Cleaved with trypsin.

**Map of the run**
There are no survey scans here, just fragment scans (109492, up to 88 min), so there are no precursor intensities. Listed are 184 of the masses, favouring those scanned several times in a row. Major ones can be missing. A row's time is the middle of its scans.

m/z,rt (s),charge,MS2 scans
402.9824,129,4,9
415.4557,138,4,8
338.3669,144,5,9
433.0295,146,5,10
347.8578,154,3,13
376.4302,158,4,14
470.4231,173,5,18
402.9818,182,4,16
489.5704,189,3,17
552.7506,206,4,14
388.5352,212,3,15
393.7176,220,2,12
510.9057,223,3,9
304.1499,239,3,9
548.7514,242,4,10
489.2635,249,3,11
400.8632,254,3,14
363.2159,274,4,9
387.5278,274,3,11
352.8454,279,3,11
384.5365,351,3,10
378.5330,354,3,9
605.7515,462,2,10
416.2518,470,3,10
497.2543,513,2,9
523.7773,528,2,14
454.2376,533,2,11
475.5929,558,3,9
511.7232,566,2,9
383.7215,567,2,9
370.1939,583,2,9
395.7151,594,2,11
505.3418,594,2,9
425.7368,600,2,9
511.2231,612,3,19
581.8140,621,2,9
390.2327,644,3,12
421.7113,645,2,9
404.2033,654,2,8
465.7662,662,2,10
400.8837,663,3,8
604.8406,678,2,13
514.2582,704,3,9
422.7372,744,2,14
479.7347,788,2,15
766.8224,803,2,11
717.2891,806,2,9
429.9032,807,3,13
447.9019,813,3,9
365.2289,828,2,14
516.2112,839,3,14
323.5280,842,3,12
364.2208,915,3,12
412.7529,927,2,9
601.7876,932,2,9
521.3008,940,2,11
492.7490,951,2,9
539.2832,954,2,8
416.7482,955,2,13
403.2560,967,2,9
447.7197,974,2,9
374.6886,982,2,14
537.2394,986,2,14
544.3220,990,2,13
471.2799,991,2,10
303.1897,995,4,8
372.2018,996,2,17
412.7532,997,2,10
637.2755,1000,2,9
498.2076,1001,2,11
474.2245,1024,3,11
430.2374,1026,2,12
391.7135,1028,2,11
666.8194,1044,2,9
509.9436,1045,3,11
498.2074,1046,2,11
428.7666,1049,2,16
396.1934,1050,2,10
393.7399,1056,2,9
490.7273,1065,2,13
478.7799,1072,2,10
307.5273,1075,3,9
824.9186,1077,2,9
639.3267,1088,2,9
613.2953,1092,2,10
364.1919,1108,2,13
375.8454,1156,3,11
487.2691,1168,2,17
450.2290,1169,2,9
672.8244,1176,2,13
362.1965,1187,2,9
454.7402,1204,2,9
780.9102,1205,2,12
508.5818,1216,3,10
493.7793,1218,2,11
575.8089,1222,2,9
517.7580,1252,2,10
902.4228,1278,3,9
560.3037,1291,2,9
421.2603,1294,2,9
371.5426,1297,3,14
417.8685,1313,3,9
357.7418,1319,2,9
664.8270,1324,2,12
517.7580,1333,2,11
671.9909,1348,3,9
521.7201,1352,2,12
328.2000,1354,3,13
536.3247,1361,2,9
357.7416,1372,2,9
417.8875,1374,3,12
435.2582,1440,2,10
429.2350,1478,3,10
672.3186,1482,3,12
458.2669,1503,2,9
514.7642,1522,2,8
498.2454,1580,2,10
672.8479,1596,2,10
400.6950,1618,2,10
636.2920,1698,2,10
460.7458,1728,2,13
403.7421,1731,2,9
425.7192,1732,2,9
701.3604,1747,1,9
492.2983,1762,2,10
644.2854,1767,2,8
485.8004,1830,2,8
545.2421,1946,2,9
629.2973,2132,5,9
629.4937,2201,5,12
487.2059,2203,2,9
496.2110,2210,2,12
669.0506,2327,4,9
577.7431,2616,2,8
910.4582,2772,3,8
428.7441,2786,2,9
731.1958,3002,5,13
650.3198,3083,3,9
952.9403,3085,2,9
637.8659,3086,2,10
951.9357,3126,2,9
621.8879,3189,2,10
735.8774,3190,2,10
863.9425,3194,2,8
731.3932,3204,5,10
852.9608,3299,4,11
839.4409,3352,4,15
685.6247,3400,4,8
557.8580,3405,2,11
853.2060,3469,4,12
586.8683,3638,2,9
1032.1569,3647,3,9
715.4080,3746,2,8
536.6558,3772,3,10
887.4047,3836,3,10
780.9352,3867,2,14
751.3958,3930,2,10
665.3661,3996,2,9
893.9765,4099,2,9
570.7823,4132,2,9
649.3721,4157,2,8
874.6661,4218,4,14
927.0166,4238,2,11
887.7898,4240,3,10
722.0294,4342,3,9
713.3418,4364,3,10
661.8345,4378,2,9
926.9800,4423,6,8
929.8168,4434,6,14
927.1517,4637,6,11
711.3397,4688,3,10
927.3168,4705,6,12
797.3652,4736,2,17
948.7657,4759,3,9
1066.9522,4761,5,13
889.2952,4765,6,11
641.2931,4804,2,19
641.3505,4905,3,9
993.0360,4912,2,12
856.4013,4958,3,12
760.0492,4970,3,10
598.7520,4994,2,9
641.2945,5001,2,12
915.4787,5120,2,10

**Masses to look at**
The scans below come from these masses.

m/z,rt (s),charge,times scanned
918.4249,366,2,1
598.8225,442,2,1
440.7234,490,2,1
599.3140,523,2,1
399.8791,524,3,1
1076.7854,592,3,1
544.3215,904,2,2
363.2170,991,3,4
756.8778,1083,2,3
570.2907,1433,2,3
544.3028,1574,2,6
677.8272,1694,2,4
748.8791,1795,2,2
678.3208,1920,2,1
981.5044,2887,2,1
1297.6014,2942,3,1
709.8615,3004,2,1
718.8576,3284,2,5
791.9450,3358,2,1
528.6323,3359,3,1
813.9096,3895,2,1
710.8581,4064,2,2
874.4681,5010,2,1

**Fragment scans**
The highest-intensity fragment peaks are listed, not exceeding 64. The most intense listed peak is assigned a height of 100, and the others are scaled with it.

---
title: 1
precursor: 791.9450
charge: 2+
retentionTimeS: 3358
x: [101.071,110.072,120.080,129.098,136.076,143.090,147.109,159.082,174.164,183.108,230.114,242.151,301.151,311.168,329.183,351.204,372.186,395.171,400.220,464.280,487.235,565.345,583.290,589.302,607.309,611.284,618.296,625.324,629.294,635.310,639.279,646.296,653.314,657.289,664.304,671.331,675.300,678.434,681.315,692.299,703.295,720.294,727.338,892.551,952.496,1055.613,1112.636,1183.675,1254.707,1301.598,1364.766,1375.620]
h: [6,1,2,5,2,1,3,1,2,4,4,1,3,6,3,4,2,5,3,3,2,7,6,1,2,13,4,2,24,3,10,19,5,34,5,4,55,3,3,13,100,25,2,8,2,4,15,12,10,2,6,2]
Likeliest peptide: VTQAAGYTLITIGFK - 99%
Peak labels: immonium Q 101.071 | immonium F 120.080 | immonium Y 136.076 | b3-H2O 311.168 | b3 329.183 | y3 351.204 | b4 400.220 | y8 892.551 | y9 1055.613 | y10 1112.636 | y11 1183.675 | y12 1254.707 | y13-H2O 1364.766

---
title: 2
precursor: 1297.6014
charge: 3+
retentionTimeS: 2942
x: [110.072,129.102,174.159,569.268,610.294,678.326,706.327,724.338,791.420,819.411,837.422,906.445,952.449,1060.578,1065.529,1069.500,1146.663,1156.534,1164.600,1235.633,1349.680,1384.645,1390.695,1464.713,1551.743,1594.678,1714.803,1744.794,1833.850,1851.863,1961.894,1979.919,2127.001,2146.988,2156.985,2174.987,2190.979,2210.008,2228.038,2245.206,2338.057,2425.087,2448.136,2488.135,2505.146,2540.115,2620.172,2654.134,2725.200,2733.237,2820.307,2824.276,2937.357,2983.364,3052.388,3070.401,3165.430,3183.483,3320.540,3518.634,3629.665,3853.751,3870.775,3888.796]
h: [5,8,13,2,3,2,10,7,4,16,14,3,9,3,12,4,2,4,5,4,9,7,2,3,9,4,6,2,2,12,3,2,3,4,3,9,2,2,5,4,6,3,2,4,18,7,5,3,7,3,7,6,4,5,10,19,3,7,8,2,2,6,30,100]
Likeliest peptide: GPSQAQHISYSLDGGYTFQHYSDNAVLDINSSNFR with an M+2 precursor - 99%
Peak labels: immonium H 110.072 | b6 569.268 | y5 610.294 | b7 706.327 | y6 724.338 | a8 791.420 | b8 819.411 | y7 837.422 | b9 906.445 | y8 952.449 | y9 1065.529 | b10 1069.500 | b11 1156.534 | y10 1164.600 | y11 1235.633 | y12 1349.680 | b13 1384.645 | y13 1464.713 | y14 1551.743 | y15 1714.803 | b17-H2O 1744.794 | y16-H2O 1833.850 | y16 1851.863 | y17-H2O 1961.894 | y17 1979.919 | y18 2127.001 | a20 2146.988 | b20-H2O 2156.985 | b20 2174.987 | y19-H2O 2210.008 | y19 2228.038 | b21 2338.057 | b22 2425.087 | y21 2448.136 | y22-NH3 2488.135 | y22 2505.146 | b23 2540.115 | y23 2620.172 | b24 2654.134 | b25 2725.200 | y24 2733.237 | y25 2820.307 | b26 2824.276 | b27 2937.357 | y26 2983.364 | b28 3052.388 | y27 3070.401 | b29 3165.430 | y28 3183.483 | y29 3320.540 | y32-H2O 3629.665 | prec 3888.796

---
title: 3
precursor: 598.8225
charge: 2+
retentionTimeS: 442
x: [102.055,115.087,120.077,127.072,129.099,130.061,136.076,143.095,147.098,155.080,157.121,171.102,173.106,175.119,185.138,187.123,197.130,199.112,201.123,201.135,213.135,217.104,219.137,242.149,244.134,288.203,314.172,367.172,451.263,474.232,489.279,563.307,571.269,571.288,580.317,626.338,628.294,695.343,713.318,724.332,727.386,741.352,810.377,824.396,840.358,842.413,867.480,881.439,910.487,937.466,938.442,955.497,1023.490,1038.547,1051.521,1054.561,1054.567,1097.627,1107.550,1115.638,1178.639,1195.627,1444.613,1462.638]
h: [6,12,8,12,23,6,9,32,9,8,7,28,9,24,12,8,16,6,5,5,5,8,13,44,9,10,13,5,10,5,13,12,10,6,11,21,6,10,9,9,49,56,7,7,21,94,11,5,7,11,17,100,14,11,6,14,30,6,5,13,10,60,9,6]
Likeliest peptide: AAVLDTHNSLR - 99%
Peak labels: a2 115.087 | y1 175.119 | b3 242.149 | y2 288.203 | y4 489.279 | y10++ 563.307 | y5 626.338 | y6 727.386 | y7-H2O 824.396 | y7 842.413 | y8 955.497 | y9 1054.567

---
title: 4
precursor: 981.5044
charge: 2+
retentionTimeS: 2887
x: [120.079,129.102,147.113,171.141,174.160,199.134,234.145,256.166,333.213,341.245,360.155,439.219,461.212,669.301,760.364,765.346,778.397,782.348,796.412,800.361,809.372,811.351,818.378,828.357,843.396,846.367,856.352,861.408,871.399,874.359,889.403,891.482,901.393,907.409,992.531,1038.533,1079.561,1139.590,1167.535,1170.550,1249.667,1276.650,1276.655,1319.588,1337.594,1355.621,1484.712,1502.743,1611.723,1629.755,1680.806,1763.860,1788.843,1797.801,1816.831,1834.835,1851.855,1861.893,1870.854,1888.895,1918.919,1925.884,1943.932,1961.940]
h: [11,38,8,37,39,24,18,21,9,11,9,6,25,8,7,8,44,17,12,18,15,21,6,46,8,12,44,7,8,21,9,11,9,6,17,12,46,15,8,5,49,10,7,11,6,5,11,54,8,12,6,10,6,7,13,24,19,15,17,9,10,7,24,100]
Likeliest peptide: TPFDPKHTIESTFQVSK - 85%
Peak labels: immonium F 120.079 | y1-H2O 129.102 | y1 147.113 | y2 234.145 | y3 333.213 | y7-H2O 778.397 | y7 796.412 | y9 1038.533 | y10 1139.590 | y11 1276.655 | b13-NH3 1484.712

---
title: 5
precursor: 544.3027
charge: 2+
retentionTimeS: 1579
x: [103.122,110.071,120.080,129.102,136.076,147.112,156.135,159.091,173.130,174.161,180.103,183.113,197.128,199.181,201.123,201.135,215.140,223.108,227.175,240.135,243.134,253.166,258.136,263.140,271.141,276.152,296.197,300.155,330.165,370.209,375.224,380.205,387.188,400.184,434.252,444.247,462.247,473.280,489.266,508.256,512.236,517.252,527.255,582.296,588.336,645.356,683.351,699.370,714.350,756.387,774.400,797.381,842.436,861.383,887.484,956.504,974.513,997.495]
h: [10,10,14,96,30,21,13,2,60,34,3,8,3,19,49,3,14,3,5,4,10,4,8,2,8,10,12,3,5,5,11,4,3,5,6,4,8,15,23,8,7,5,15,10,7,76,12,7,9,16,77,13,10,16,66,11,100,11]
Likeliest peptide: ISLEGVNVEK - 99%
Peak labels: y1-H2O 129.102 | y1 147.112 | a2 173.130 | b2-H2O 183.113 | b2 201.123 | internal LE-CO 215.140 | internal LE 243.134 | internal GVN 271.141 | y2 276.152 | b3-H2O 296.197 | internal LEG 300.155 | internal SLE 330.165 | internal GVNV 370.209 | y3 375.224 | internal SLEG 387.188 | internal EGVN 400.184 | y8++ 444.247 | y4 489.266 | y5 588.336 | y6 645.356 | y7-H2O 756.387 | y7 774.400 | y8 887.484 | y9-H2O 956.504 | y9 974.513

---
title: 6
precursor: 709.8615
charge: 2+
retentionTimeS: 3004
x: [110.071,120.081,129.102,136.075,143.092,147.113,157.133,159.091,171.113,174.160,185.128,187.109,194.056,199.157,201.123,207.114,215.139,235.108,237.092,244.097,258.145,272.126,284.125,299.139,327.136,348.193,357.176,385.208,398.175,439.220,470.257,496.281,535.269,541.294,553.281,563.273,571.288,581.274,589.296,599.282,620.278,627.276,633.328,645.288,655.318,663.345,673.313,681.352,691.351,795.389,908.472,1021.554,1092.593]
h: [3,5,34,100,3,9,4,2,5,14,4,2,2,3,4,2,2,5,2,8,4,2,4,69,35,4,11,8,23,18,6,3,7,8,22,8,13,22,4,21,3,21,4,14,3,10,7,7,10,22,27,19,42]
Likeliest peptide: YYALLNEIYEK - 99%
Peak labels: y1-H2O 129.102 | immonium Y 136.075 | y1 147.113 | internal AL-CO 157.133 | internal AL 185.128 | internal YA-CO 207.114 | internal YA 235.108 | y2-H2O 258.145 | a2 299.139 | b2 327.136 | internal YAL 348.193 | internal LNE 357.176 | b3 398.175 | y3 439.220 | y4-NH3 535.269 | y5-H2O 663.345 | y5 681.352 | y6 795.389 | y7 908.472 | y8 1021.554 | y9 1092.593

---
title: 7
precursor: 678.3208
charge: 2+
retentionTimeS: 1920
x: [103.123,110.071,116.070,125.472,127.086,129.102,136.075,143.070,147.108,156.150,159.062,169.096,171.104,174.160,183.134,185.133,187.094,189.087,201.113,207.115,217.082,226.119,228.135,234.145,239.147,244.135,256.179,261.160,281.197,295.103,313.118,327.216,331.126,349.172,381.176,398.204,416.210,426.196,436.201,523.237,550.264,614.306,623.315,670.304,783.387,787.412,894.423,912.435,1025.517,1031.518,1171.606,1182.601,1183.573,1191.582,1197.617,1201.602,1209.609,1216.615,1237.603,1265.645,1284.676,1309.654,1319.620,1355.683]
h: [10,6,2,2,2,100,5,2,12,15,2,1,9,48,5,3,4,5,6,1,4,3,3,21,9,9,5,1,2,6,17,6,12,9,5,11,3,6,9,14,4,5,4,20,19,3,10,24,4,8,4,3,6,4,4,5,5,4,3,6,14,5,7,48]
Likeliest peptide: ESNIELFSSN[+0.9840]SK - 99%
Peak labels: y1-H2O 129.102 | a2 189.087 | b2 217.082 | y2 234.145 | b3-H2O 313.118 | b3 331.126 | y3 349.172 | b4-H2O 426.196 | y4 436.201 | y5 523.237 | y6 670.304 | y7 783.387 | y8-H2O 894.423 | y8 912.435 | y9 1025.517

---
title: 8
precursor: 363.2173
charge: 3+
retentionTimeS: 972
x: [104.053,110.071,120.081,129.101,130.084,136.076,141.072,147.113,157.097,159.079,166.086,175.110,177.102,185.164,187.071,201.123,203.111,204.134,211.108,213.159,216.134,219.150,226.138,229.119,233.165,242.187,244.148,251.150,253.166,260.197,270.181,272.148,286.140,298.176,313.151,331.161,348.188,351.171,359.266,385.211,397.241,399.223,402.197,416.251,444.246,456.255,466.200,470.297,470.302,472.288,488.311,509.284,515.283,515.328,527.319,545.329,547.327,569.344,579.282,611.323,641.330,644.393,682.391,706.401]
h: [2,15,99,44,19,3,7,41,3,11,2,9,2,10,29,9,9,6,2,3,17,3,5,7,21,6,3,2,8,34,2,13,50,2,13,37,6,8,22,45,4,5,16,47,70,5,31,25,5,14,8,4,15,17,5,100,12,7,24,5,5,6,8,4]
Likeliest peptide: SKDIVGEVIK - 99%
Peak labels: y1-H2O 129.101 | y1-NH3 130.084 | y1 147.113 | b3++ 166.086 | b2 216.134 | y2-H2O 242.187 | y7+++ 253.166 | y2 260.197 | internal IVG 270.181 | internal VGE 286.140 | b3-H2O 313.151 | b3 331.161 | y3 359.266 | internal DIVG 385.211 | internal IVGE 399.223 | a4 416.251 | b4 444.246 | y4-H2O 470.297 | y4 488.311 | y5-H2O 527.319 | y5 545.329 | y6 644.393

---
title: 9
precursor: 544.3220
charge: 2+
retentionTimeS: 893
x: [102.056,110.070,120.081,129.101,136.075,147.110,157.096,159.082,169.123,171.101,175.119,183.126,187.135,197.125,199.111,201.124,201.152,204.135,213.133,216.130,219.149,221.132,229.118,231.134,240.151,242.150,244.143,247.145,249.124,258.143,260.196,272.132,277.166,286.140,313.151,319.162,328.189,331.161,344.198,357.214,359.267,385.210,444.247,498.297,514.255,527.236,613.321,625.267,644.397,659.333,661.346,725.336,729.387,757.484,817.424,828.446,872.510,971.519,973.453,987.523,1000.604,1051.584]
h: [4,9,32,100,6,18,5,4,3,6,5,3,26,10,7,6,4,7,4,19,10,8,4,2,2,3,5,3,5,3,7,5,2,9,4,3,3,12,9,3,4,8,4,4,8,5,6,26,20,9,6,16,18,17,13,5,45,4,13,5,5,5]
Same neutral mass as scan 8, at another charge. Recurring here: scan 8's b3, b4, y2, y3 and y6.
Likeliest peptide: SKDIVGEVIK - 99%
Peak labels: immonium E 102.056 | y1-H2O 129.101 | b2-NH3 199.111 | y2 260.196 | internal VGE 286.140 | b3-H2O 313.151 | internal DIV 328.189 | b3 331.161 | internal KDI 357.214 | y3 359.267 | internal DIVG 385.210 | b4 444.247 | y6 644.397 | b7 729.387 | y7 757.484 | b8 828.446 | y8 872.510 | y9 1000.604

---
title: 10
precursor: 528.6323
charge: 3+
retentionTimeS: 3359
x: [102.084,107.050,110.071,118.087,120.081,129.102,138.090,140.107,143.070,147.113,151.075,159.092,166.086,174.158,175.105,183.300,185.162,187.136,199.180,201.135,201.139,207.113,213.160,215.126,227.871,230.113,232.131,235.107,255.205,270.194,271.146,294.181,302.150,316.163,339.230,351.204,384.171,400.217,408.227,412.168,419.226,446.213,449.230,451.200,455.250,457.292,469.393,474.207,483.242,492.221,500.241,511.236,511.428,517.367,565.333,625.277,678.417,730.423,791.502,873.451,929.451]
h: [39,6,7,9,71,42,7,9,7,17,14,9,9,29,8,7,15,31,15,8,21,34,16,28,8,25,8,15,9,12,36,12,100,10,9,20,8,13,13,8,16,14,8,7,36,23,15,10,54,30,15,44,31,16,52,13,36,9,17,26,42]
Likeliest peptide: VTQAAGYTLITIGFK with an M+1 precursor - 99%
Peak labels: immonium F 120.081 | y1-H2O 129.102 | y1 147.113 | y2 294.181 | y3 351.204 | b4 400.217 | y5 565.333 | y6 678.417 | y7 791.502

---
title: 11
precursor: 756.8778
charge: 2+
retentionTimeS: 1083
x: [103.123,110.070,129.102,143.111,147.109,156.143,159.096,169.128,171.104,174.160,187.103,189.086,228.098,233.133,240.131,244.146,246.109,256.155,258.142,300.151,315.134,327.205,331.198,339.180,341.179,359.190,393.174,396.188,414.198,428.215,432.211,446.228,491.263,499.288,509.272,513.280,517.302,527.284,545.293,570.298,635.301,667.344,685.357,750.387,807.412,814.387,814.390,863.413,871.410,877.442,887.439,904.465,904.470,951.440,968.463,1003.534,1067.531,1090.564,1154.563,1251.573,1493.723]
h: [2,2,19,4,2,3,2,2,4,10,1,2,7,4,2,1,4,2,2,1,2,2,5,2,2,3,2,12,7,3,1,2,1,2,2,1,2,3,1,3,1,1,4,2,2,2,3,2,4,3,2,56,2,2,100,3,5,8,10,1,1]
Likeliest peptide: STGISVPGPM[+15.9949]GPSGPR - 99%
Peak labels: b2 189.086 | b3-H2O 228.098 | b3 246.109 | a4 331.198 | b4-H2O 341.179 | b4 359.190 | b5-H2O 428.215 | b5 446.228 | y5 513.280 | a6 517.302 | b6-H2O 527.284 | b6 545.293 | y6 570.298 | y8-CH4SO 750.387 | y9-CH4SO 807.412 | y8 814.387 | y9 871.410 | y10-CH4SO 904.465 | y10-NH3 951.440 | y10 968.463 | y11-CH4SO 1003.534 | y11 1067.531 | y12-CH4SO 1090.564 | y12 1154.563

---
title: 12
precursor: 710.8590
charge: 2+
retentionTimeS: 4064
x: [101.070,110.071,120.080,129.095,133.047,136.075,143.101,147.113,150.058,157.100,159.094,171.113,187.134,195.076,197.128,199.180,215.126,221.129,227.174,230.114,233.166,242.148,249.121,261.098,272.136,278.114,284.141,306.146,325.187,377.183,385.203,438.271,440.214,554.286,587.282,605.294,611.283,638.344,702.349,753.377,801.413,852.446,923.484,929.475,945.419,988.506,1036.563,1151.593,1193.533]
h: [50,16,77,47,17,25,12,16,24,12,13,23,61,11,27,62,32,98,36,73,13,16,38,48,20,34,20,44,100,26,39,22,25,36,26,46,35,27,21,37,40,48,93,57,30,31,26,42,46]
Likeliest peptide: TFGALDPVQITQM - 99%
Peak labels: immonium Q 101.070 | immonium F 120.080 | y1 150.058 | a2 221.129 | b2 249.121 | y2 278.114 | b3 306.146 | internal PVQ 325.187 | b4 377.183 | internal PVQI 438.271 | internal DPVQ 440.214 | b6-H2O 587.282 | b6 605.294 | b7 702.349 | b8 801.413 | b9 929.475

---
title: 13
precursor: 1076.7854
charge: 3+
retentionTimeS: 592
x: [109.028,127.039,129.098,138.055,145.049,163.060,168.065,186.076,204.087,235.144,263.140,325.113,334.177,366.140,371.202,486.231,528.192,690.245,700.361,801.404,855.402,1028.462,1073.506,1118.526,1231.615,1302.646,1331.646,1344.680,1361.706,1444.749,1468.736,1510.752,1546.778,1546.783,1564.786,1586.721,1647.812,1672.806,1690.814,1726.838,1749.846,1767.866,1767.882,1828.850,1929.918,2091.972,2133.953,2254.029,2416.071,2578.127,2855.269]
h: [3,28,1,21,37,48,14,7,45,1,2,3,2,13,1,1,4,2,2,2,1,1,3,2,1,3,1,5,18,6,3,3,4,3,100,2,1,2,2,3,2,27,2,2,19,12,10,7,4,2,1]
Likeliest peptide: no confident match

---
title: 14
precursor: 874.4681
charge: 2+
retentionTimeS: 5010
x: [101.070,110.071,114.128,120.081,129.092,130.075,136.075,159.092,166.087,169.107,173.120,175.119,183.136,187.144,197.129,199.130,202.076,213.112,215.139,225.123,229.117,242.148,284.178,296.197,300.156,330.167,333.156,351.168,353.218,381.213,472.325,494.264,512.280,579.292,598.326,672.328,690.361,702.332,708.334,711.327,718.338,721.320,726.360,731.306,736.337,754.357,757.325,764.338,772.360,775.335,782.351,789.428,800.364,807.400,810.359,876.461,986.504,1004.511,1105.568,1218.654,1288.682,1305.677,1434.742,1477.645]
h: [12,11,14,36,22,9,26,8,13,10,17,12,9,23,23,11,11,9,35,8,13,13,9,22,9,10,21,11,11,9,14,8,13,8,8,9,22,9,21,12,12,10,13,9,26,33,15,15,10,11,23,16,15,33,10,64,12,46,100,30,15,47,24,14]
Likeliest peptide: ITVESLTQSVCDLALR - 99%
Peak labels: immonium Q 101.070 | y1 175.119 | a2 187.144 | b2-H2O 197.129 | b2 215.139 | internal VE 229.117 | b3-H2O 296.197 | internal DLA 300.156 | internal TVE 330.167 | y4 472.325 | y6 690.361 | y7 789.428 | y8 876.461 | y9-H2O 986.504 | y9 1004.511 | y10 1105.568 | y11 1218.654 | y12 1305.677

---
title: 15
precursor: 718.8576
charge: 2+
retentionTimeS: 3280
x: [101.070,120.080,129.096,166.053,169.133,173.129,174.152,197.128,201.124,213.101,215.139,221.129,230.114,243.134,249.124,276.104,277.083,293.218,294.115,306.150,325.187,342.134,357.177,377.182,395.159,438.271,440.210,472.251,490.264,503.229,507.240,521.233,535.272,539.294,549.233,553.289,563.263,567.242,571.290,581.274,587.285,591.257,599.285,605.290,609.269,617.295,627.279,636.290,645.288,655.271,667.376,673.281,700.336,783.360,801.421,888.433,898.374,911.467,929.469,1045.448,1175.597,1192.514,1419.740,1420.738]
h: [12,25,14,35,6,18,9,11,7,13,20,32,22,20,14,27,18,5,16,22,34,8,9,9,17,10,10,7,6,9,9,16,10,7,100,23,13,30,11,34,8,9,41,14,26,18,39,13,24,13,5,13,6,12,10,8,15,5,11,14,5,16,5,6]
Against scan 12, this peptide measures about 16.00 Da heavier. Recurring here: that scan's b2, b4, b6, b8 and b9. Shifted by that mass: that scan's y1 to 166.053, y2 to 294.115.
Likeliest peptide: TFGALDPVQITQM[+15.9949] - 99%
Peak labels: immonium Q 101.070 | immonium F 120.080 | y1 166.053 | a2 221.129 | y2-CH4SO 230.114 | b2 249.124 | y2-NH3 277.083 | y2 294.115 | internal PVQ 325.187 | internal GALD 357.177 | b4 377.182 | y3 395.159 | internal PVQI 438.271 | internal DPVQ 440.210 | b5-H2O 472.251 | b5 490.264 | b6-H2O 587.285 | b6 605.290 | internal PVQITQ 667.376 | b8 801.421 | b9-H2O 911.467 | b9 929.469

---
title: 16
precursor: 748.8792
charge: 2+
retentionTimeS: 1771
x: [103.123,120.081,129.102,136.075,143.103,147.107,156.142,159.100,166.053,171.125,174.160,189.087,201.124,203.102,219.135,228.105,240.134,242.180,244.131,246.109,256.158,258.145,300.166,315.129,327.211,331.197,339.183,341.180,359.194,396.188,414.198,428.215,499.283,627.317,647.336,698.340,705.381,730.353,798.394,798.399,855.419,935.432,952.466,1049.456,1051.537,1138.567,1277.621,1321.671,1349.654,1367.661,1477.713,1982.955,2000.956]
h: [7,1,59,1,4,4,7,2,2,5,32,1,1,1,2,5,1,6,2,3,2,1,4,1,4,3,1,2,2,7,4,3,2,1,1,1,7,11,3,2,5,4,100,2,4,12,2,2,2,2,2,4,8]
Compared with scan 11, the neutral mass is about 16.00 Da lighter. The peaks in common include that scan's b2, b3 and b4. Shifted by that mass: scan 11's y8 to 798.394, y9 to 855.419, y10 to 952.466, y11 to 1051.537, y12 to 1138.567.
Likeliest peptide: STGISVPGPMGPSGPR - 90%
Peak labels: b2 189.087 | internal GIS-H2O 240.134 | b3 246.109 | internal GIS 258.145 | a4 331.197 | b4-H2O 341.180 | b4 359.194 | y9++ 428.215 | y8 798.394 | y9 855.419 | y10-NH3 935.432 | y10 952.466 | y11 1051.537 | y12 1138.567

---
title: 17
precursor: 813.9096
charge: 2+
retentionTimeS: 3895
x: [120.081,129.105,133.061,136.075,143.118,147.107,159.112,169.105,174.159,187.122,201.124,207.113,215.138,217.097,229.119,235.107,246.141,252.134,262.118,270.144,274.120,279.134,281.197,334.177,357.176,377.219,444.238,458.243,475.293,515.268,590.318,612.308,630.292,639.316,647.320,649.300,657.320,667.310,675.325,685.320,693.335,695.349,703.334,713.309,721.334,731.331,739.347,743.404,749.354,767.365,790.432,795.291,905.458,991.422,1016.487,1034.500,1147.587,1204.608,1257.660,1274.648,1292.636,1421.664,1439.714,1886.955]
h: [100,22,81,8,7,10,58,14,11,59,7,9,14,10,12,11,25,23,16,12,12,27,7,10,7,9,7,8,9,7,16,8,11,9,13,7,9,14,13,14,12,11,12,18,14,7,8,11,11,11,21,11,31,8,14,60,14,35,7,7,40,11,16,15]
Likeliest peptide: SVFSGIEDSIDQLSK with an M+2 precursor - 98%
Peak labels: immonium F 120.081 | a2 159.112 | b3 334.177 | internal IDQ 357.176 | y4 475.293 | y5 590.318 | y7 790.432 | y8 905.458 | y9-H2O 1016.487 | y9 1034.500 | y10 1147.587 | y11 1204.608

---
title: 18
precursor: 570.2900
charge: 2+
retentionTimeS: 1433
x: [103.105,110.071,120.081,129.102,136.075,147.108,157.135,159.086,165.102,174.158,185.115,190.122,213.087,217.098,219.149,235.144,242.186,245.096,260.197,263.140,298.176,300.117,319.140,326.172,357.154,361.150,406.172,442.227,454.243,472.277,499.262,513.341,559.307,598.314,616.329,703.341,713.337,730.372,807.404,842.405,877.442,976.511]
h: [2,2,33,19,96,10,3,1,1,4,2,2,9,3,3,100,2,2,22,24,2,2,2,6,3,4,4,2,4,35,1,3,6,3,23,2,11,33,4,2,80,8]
Likeliest peptide: YVFNGSPDIK - 99%
Peak labels: immonium F 120.081 | y1-H2O 129.102 | immonium Y 136.075 | internal PD 213.087 | a2 235.144 | y2-H2O 242.186 | y2 260.197 | b2 263.140 | internal SPD 300.117 | internal FNG 319.140 | internal PDI 326.172 | internal FNGS 406.172 | y4 472.277 | y5 559.307 | y6-H2O 598.314 | y6 616.329 | y7 730.372 | y8 877.442 | y9 976.511

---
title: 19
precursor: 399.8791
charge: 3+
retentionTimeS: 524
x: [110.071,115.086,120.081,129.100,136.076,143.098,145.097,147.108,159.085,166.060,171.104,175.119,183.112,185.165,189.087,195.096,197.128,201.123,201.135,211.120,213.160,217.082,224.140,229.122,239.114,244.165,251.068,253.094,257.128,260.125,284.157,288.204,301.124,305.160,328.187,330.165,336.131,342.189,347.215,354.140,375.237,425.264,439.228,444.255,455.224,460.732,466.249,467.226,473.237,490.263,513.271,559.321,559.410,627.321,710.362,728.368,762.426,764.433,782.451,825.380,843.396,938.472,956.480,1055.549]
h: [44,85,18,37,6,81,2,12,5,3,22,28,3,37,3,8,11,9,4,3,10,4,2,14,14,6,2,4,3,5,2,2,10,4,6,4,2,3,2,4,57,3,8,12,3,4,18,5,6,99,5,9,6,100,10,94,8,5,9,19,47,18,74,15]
Compared with scan 3, this peptide measures about 0.99 Da heavier. Shared peaks include scan 3's y1 and y2. Moved by the same mass: scan 3's y4 to 490.263, y5 to 627.321, y6 to 728.368, y7 to 843.396, y8 to 956.480.
Likeliest peptide: AAVLDTHN[+0.9840]SLR - 99%
Peak labels: immonium H 110.071 | a2 115.086 | y1 175.119 | internal SL-H2O 183.112 | internal VL-CO 185.165 | internal DT-CO 189.087 | internal SL 201.123 | internal TH-CO 211.120 | internal VL 213.160 | internal DT 217.082 | b3-H2O 224.140 | internal TH 239.114 | internal HN[+0.9840] 253.094 | y2 288.204 | y5-H2O++ 305.160 | internal VLD 328.187 | internal LDT 330.165 | internal DTH-H2O 336.131 | internal DTH 354.140 | y3 375.237 | internal LDTH 467.226 | y4-NH3 473.237 | y4 490.263 | y5 627.321 | y6-H2O 710.362 | y6 728.368 | y7-H2O 825.380 | y7 843.396 | y8-H2O 938.472 | y8 956.480 | y9 1055.549

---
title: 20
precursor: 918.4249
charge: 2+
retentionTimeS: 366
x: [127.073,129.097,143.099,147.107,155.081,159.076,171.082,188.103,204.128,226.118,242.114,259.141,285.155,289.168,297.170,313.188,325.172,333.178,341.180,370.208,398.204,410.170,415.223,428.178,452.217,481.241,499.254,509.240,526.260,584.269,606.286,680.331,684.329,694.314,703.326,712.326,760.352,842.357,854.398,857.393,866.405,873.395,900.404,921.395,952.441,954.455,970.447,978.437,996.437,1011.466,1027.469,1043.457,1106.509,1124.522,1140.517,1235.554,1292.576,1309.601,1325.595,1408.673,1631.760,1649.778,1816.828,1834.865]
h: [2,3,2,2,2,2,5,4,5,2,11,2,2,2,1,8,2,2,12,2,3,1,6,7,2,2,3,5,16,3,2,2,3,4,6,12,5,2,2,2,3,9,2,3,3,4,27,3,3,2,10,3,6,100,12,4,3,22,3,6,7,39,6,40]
Likeliest peptide: GEP[+15.9949]GAVGQPGPP[+15.9949]GPSGEEGK - 70%
Peak labels: internal PG 155.081 | a2 159.076 | internal QP 226.118 | internal P[+15.9949]GA 242.114 | internal VGQ 285.155 | y3 333.178 | internal P[+15.9949]GAV 341.180 | internal P[+15.9949]GAVG 398.204 | b5-H2O 410.170 | b5 428.178 | internal PP[+15.9949]GPS 452.217 | b6-H2O 509.240 | internal P[+15.9949]GAVGQ 526.260 | b7 584.269 | a8 684.329 | b8-H2O 694.314 | y7 703.326 | b8 712.326 | y8 760.352 | b10 866.405 | y9 873.395 | y10-H2O 952.441 | y10 970.447 | y11 1027.469 | y12-H2O 1106.509 | y12 1124.522 | y13-NH3 1235.554 | y14-NH3 1292.576 | y14 1309.601 | y15 1408.673 | y18-H2O 1631.760 | y18 1649.778

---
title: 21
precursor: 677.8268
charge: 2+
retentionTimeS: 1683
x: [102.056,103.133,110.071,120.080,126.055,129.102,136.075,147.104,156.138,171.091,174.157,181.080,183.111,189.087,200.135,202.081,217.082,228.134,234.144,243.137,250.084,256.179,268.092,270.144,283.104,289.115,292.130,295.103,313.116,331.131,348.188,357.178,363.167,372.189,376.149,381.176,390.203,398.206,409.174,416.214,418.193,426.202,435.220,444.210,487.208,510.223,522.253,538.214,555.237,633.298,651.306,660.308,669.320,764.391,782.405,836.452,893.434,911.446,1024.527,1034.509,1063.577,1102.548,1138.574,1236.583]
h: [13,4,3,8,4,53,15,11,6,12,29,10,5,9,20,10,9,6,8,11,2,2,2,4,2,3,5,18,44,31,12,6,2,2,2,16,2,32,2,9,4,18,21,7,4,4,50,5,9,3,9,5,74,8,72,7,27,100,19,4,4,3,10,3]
Compared with scan 7, this peptide measures about 0.99 Da lighter. The peaks in common include scan 7's b2 and y2. Moved by the same mass: scan 7's y3 to 348.188, y4 to 435.220, y5 to 522.253, y6 to 669.320, y7 to 782.405.
Likeliest peptide: ESNIELFSSNSK - 99%
Peak labels: a1 102.056 | immonium F 120.080 | y1-H2O 129.102 | a2 189.087 | internal SN 202.081 | b2 217.082 | internal NI 228.134 | y2 234.144 | internal SSN 289.115 | b3-H2O 313.116 | y3 348.188 | internal NIE 357.178 | internal ELF-H2O 372.189 | internal SSNS 376.149 | internal ELF 390.203 | a4 416.214 | y4-NH3 418.193 | b4-H2O 426.202 | y4 435.220 | b4 444.210 | y5 522.253 | b5-H2O 555.237 | y6-H2O 651.306 | y6 669.320 | y7-H2O 764.391 | y7 782.405 | y8-H2O 893.434 | y8 911.446 | y9 1024.527 | y10 1138.574

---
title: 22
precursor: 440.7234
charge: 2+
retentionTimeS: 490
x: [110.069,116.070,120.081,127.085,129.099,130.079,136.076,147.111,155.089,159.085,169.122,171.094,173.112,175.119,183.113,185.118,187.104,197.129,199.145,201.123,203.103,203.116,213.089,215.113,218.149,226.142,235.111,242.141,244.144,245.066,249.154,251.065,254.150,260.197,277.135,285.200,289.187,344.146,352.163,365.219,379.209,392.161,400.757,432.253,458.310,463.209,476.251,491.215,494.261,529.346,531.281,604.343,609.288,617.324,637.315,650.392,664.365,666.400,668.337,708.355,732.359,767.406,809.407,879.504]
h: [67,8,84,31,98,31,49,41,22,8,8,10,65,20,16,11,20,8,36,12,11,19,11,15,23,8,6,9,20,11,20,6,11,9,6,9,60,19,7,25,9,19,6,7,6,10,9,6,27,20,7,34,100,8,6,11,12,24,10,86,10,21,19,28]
Likeliest peptide: ATVDEFAK - 99%
Peak labels: immonium F 120.081 | y1 147.111 | y2-NH3 201.123 | y2 218.149 | b3-H2O 254.150 | internal VDE 344.146 | y3 365.219 | y4-H2O 476.251 | internal VDEF 491.215 | y4 494.261 | y5 609.288 | y6 708.355 | y7 809.407

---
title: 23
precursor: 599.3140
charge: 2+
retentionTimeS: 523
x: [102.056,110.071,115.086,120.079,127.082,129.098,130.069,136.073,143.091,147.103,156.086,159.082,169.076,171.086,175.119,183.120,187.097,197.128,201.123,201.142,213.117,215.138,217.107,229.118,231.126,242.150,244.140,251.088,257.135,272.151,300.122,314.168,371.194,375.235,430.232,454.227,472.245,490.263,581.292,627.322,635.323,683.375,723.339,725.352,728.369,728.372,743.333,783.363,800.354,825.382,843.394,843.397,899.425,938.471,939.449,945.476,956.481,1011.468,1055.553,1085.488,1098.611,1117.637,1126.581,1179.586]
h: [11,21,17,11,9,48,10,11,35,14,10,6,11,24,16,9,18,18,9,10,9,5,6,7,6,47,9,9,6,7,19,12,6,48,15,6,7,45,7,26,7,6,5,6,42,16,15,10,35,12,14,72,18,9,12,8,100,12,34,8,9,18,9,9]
Same neutral mass as scan 19, in a different charge state and at about the same time. Shared peaks include scan 19's y1, y3, y4, y5, y6, y7, y8 and y9.
Likeliest peptide: AAVLDTHN[+0.9840]SLR - 99%
Peak labels: immonium H 110.071 | a2 115.086 | y1 175.119 | internal SL 201.123 | internal LD 229.118 | b3 242.150 | y5++ 314.168 | y3 375.235 | y4 490.263 | y5 627.322 | y6 728.369 | y7-H2O 825.382 | y7 843.397 | y8-H2O 938.471 | y8-NH3 939.449 | y8 956.481 | y9 1055.553 | y10 1126.581

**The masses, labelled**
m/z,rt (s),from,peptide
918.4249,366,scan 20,GEP[+15.9949]GAVGQPGPP[+15.9949]GPSGEEGK (uncertain)
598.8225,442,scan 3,AAVLDTHNSLR
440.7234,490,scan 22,ATVDEFAK
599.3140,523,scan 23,AAVLDTHN[+0.9840]SLR
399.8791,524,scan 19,AAVLDTHN[+0.9840]SLR
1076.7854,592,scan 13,unassigned
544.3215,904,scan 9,SKDIVGEVIK
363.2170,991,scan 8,SKDIVGEVIK
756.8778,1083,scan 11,STGISVPGPM[+15.9949]GPSGPR
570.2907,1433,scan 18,YVFNGSPDIK
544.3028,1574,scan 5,ISLEGVNVEK
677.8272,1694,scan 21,ESNIELFSSNSK
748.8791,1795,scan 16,STGISVPGPMGPSGPR
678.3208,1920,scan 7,ESNIELFSSN[+0.9840]SK
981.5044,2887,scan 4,TPFDPKHTIESTFQVSK
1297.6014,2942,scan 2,GPSQAQHISYSLDGGYTFQHYSDNAVLDINSSNFR with an M+2 precursor
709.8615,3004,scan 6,YYALLNEIYEK
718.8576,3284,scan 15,TFGALDPVQITQM[+15.9949]
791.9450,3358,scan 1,VTQAAGYTLITIGFK
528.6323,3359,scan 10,VTQAAGYTLITIGFK with an M+1 precursor
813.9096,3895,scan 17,SVFSGIEDSIDQLSK with an M+2 precursor
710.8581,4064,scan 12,TFGALDPVQITQM
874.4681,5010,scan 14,ITVESLTQSVCDLALR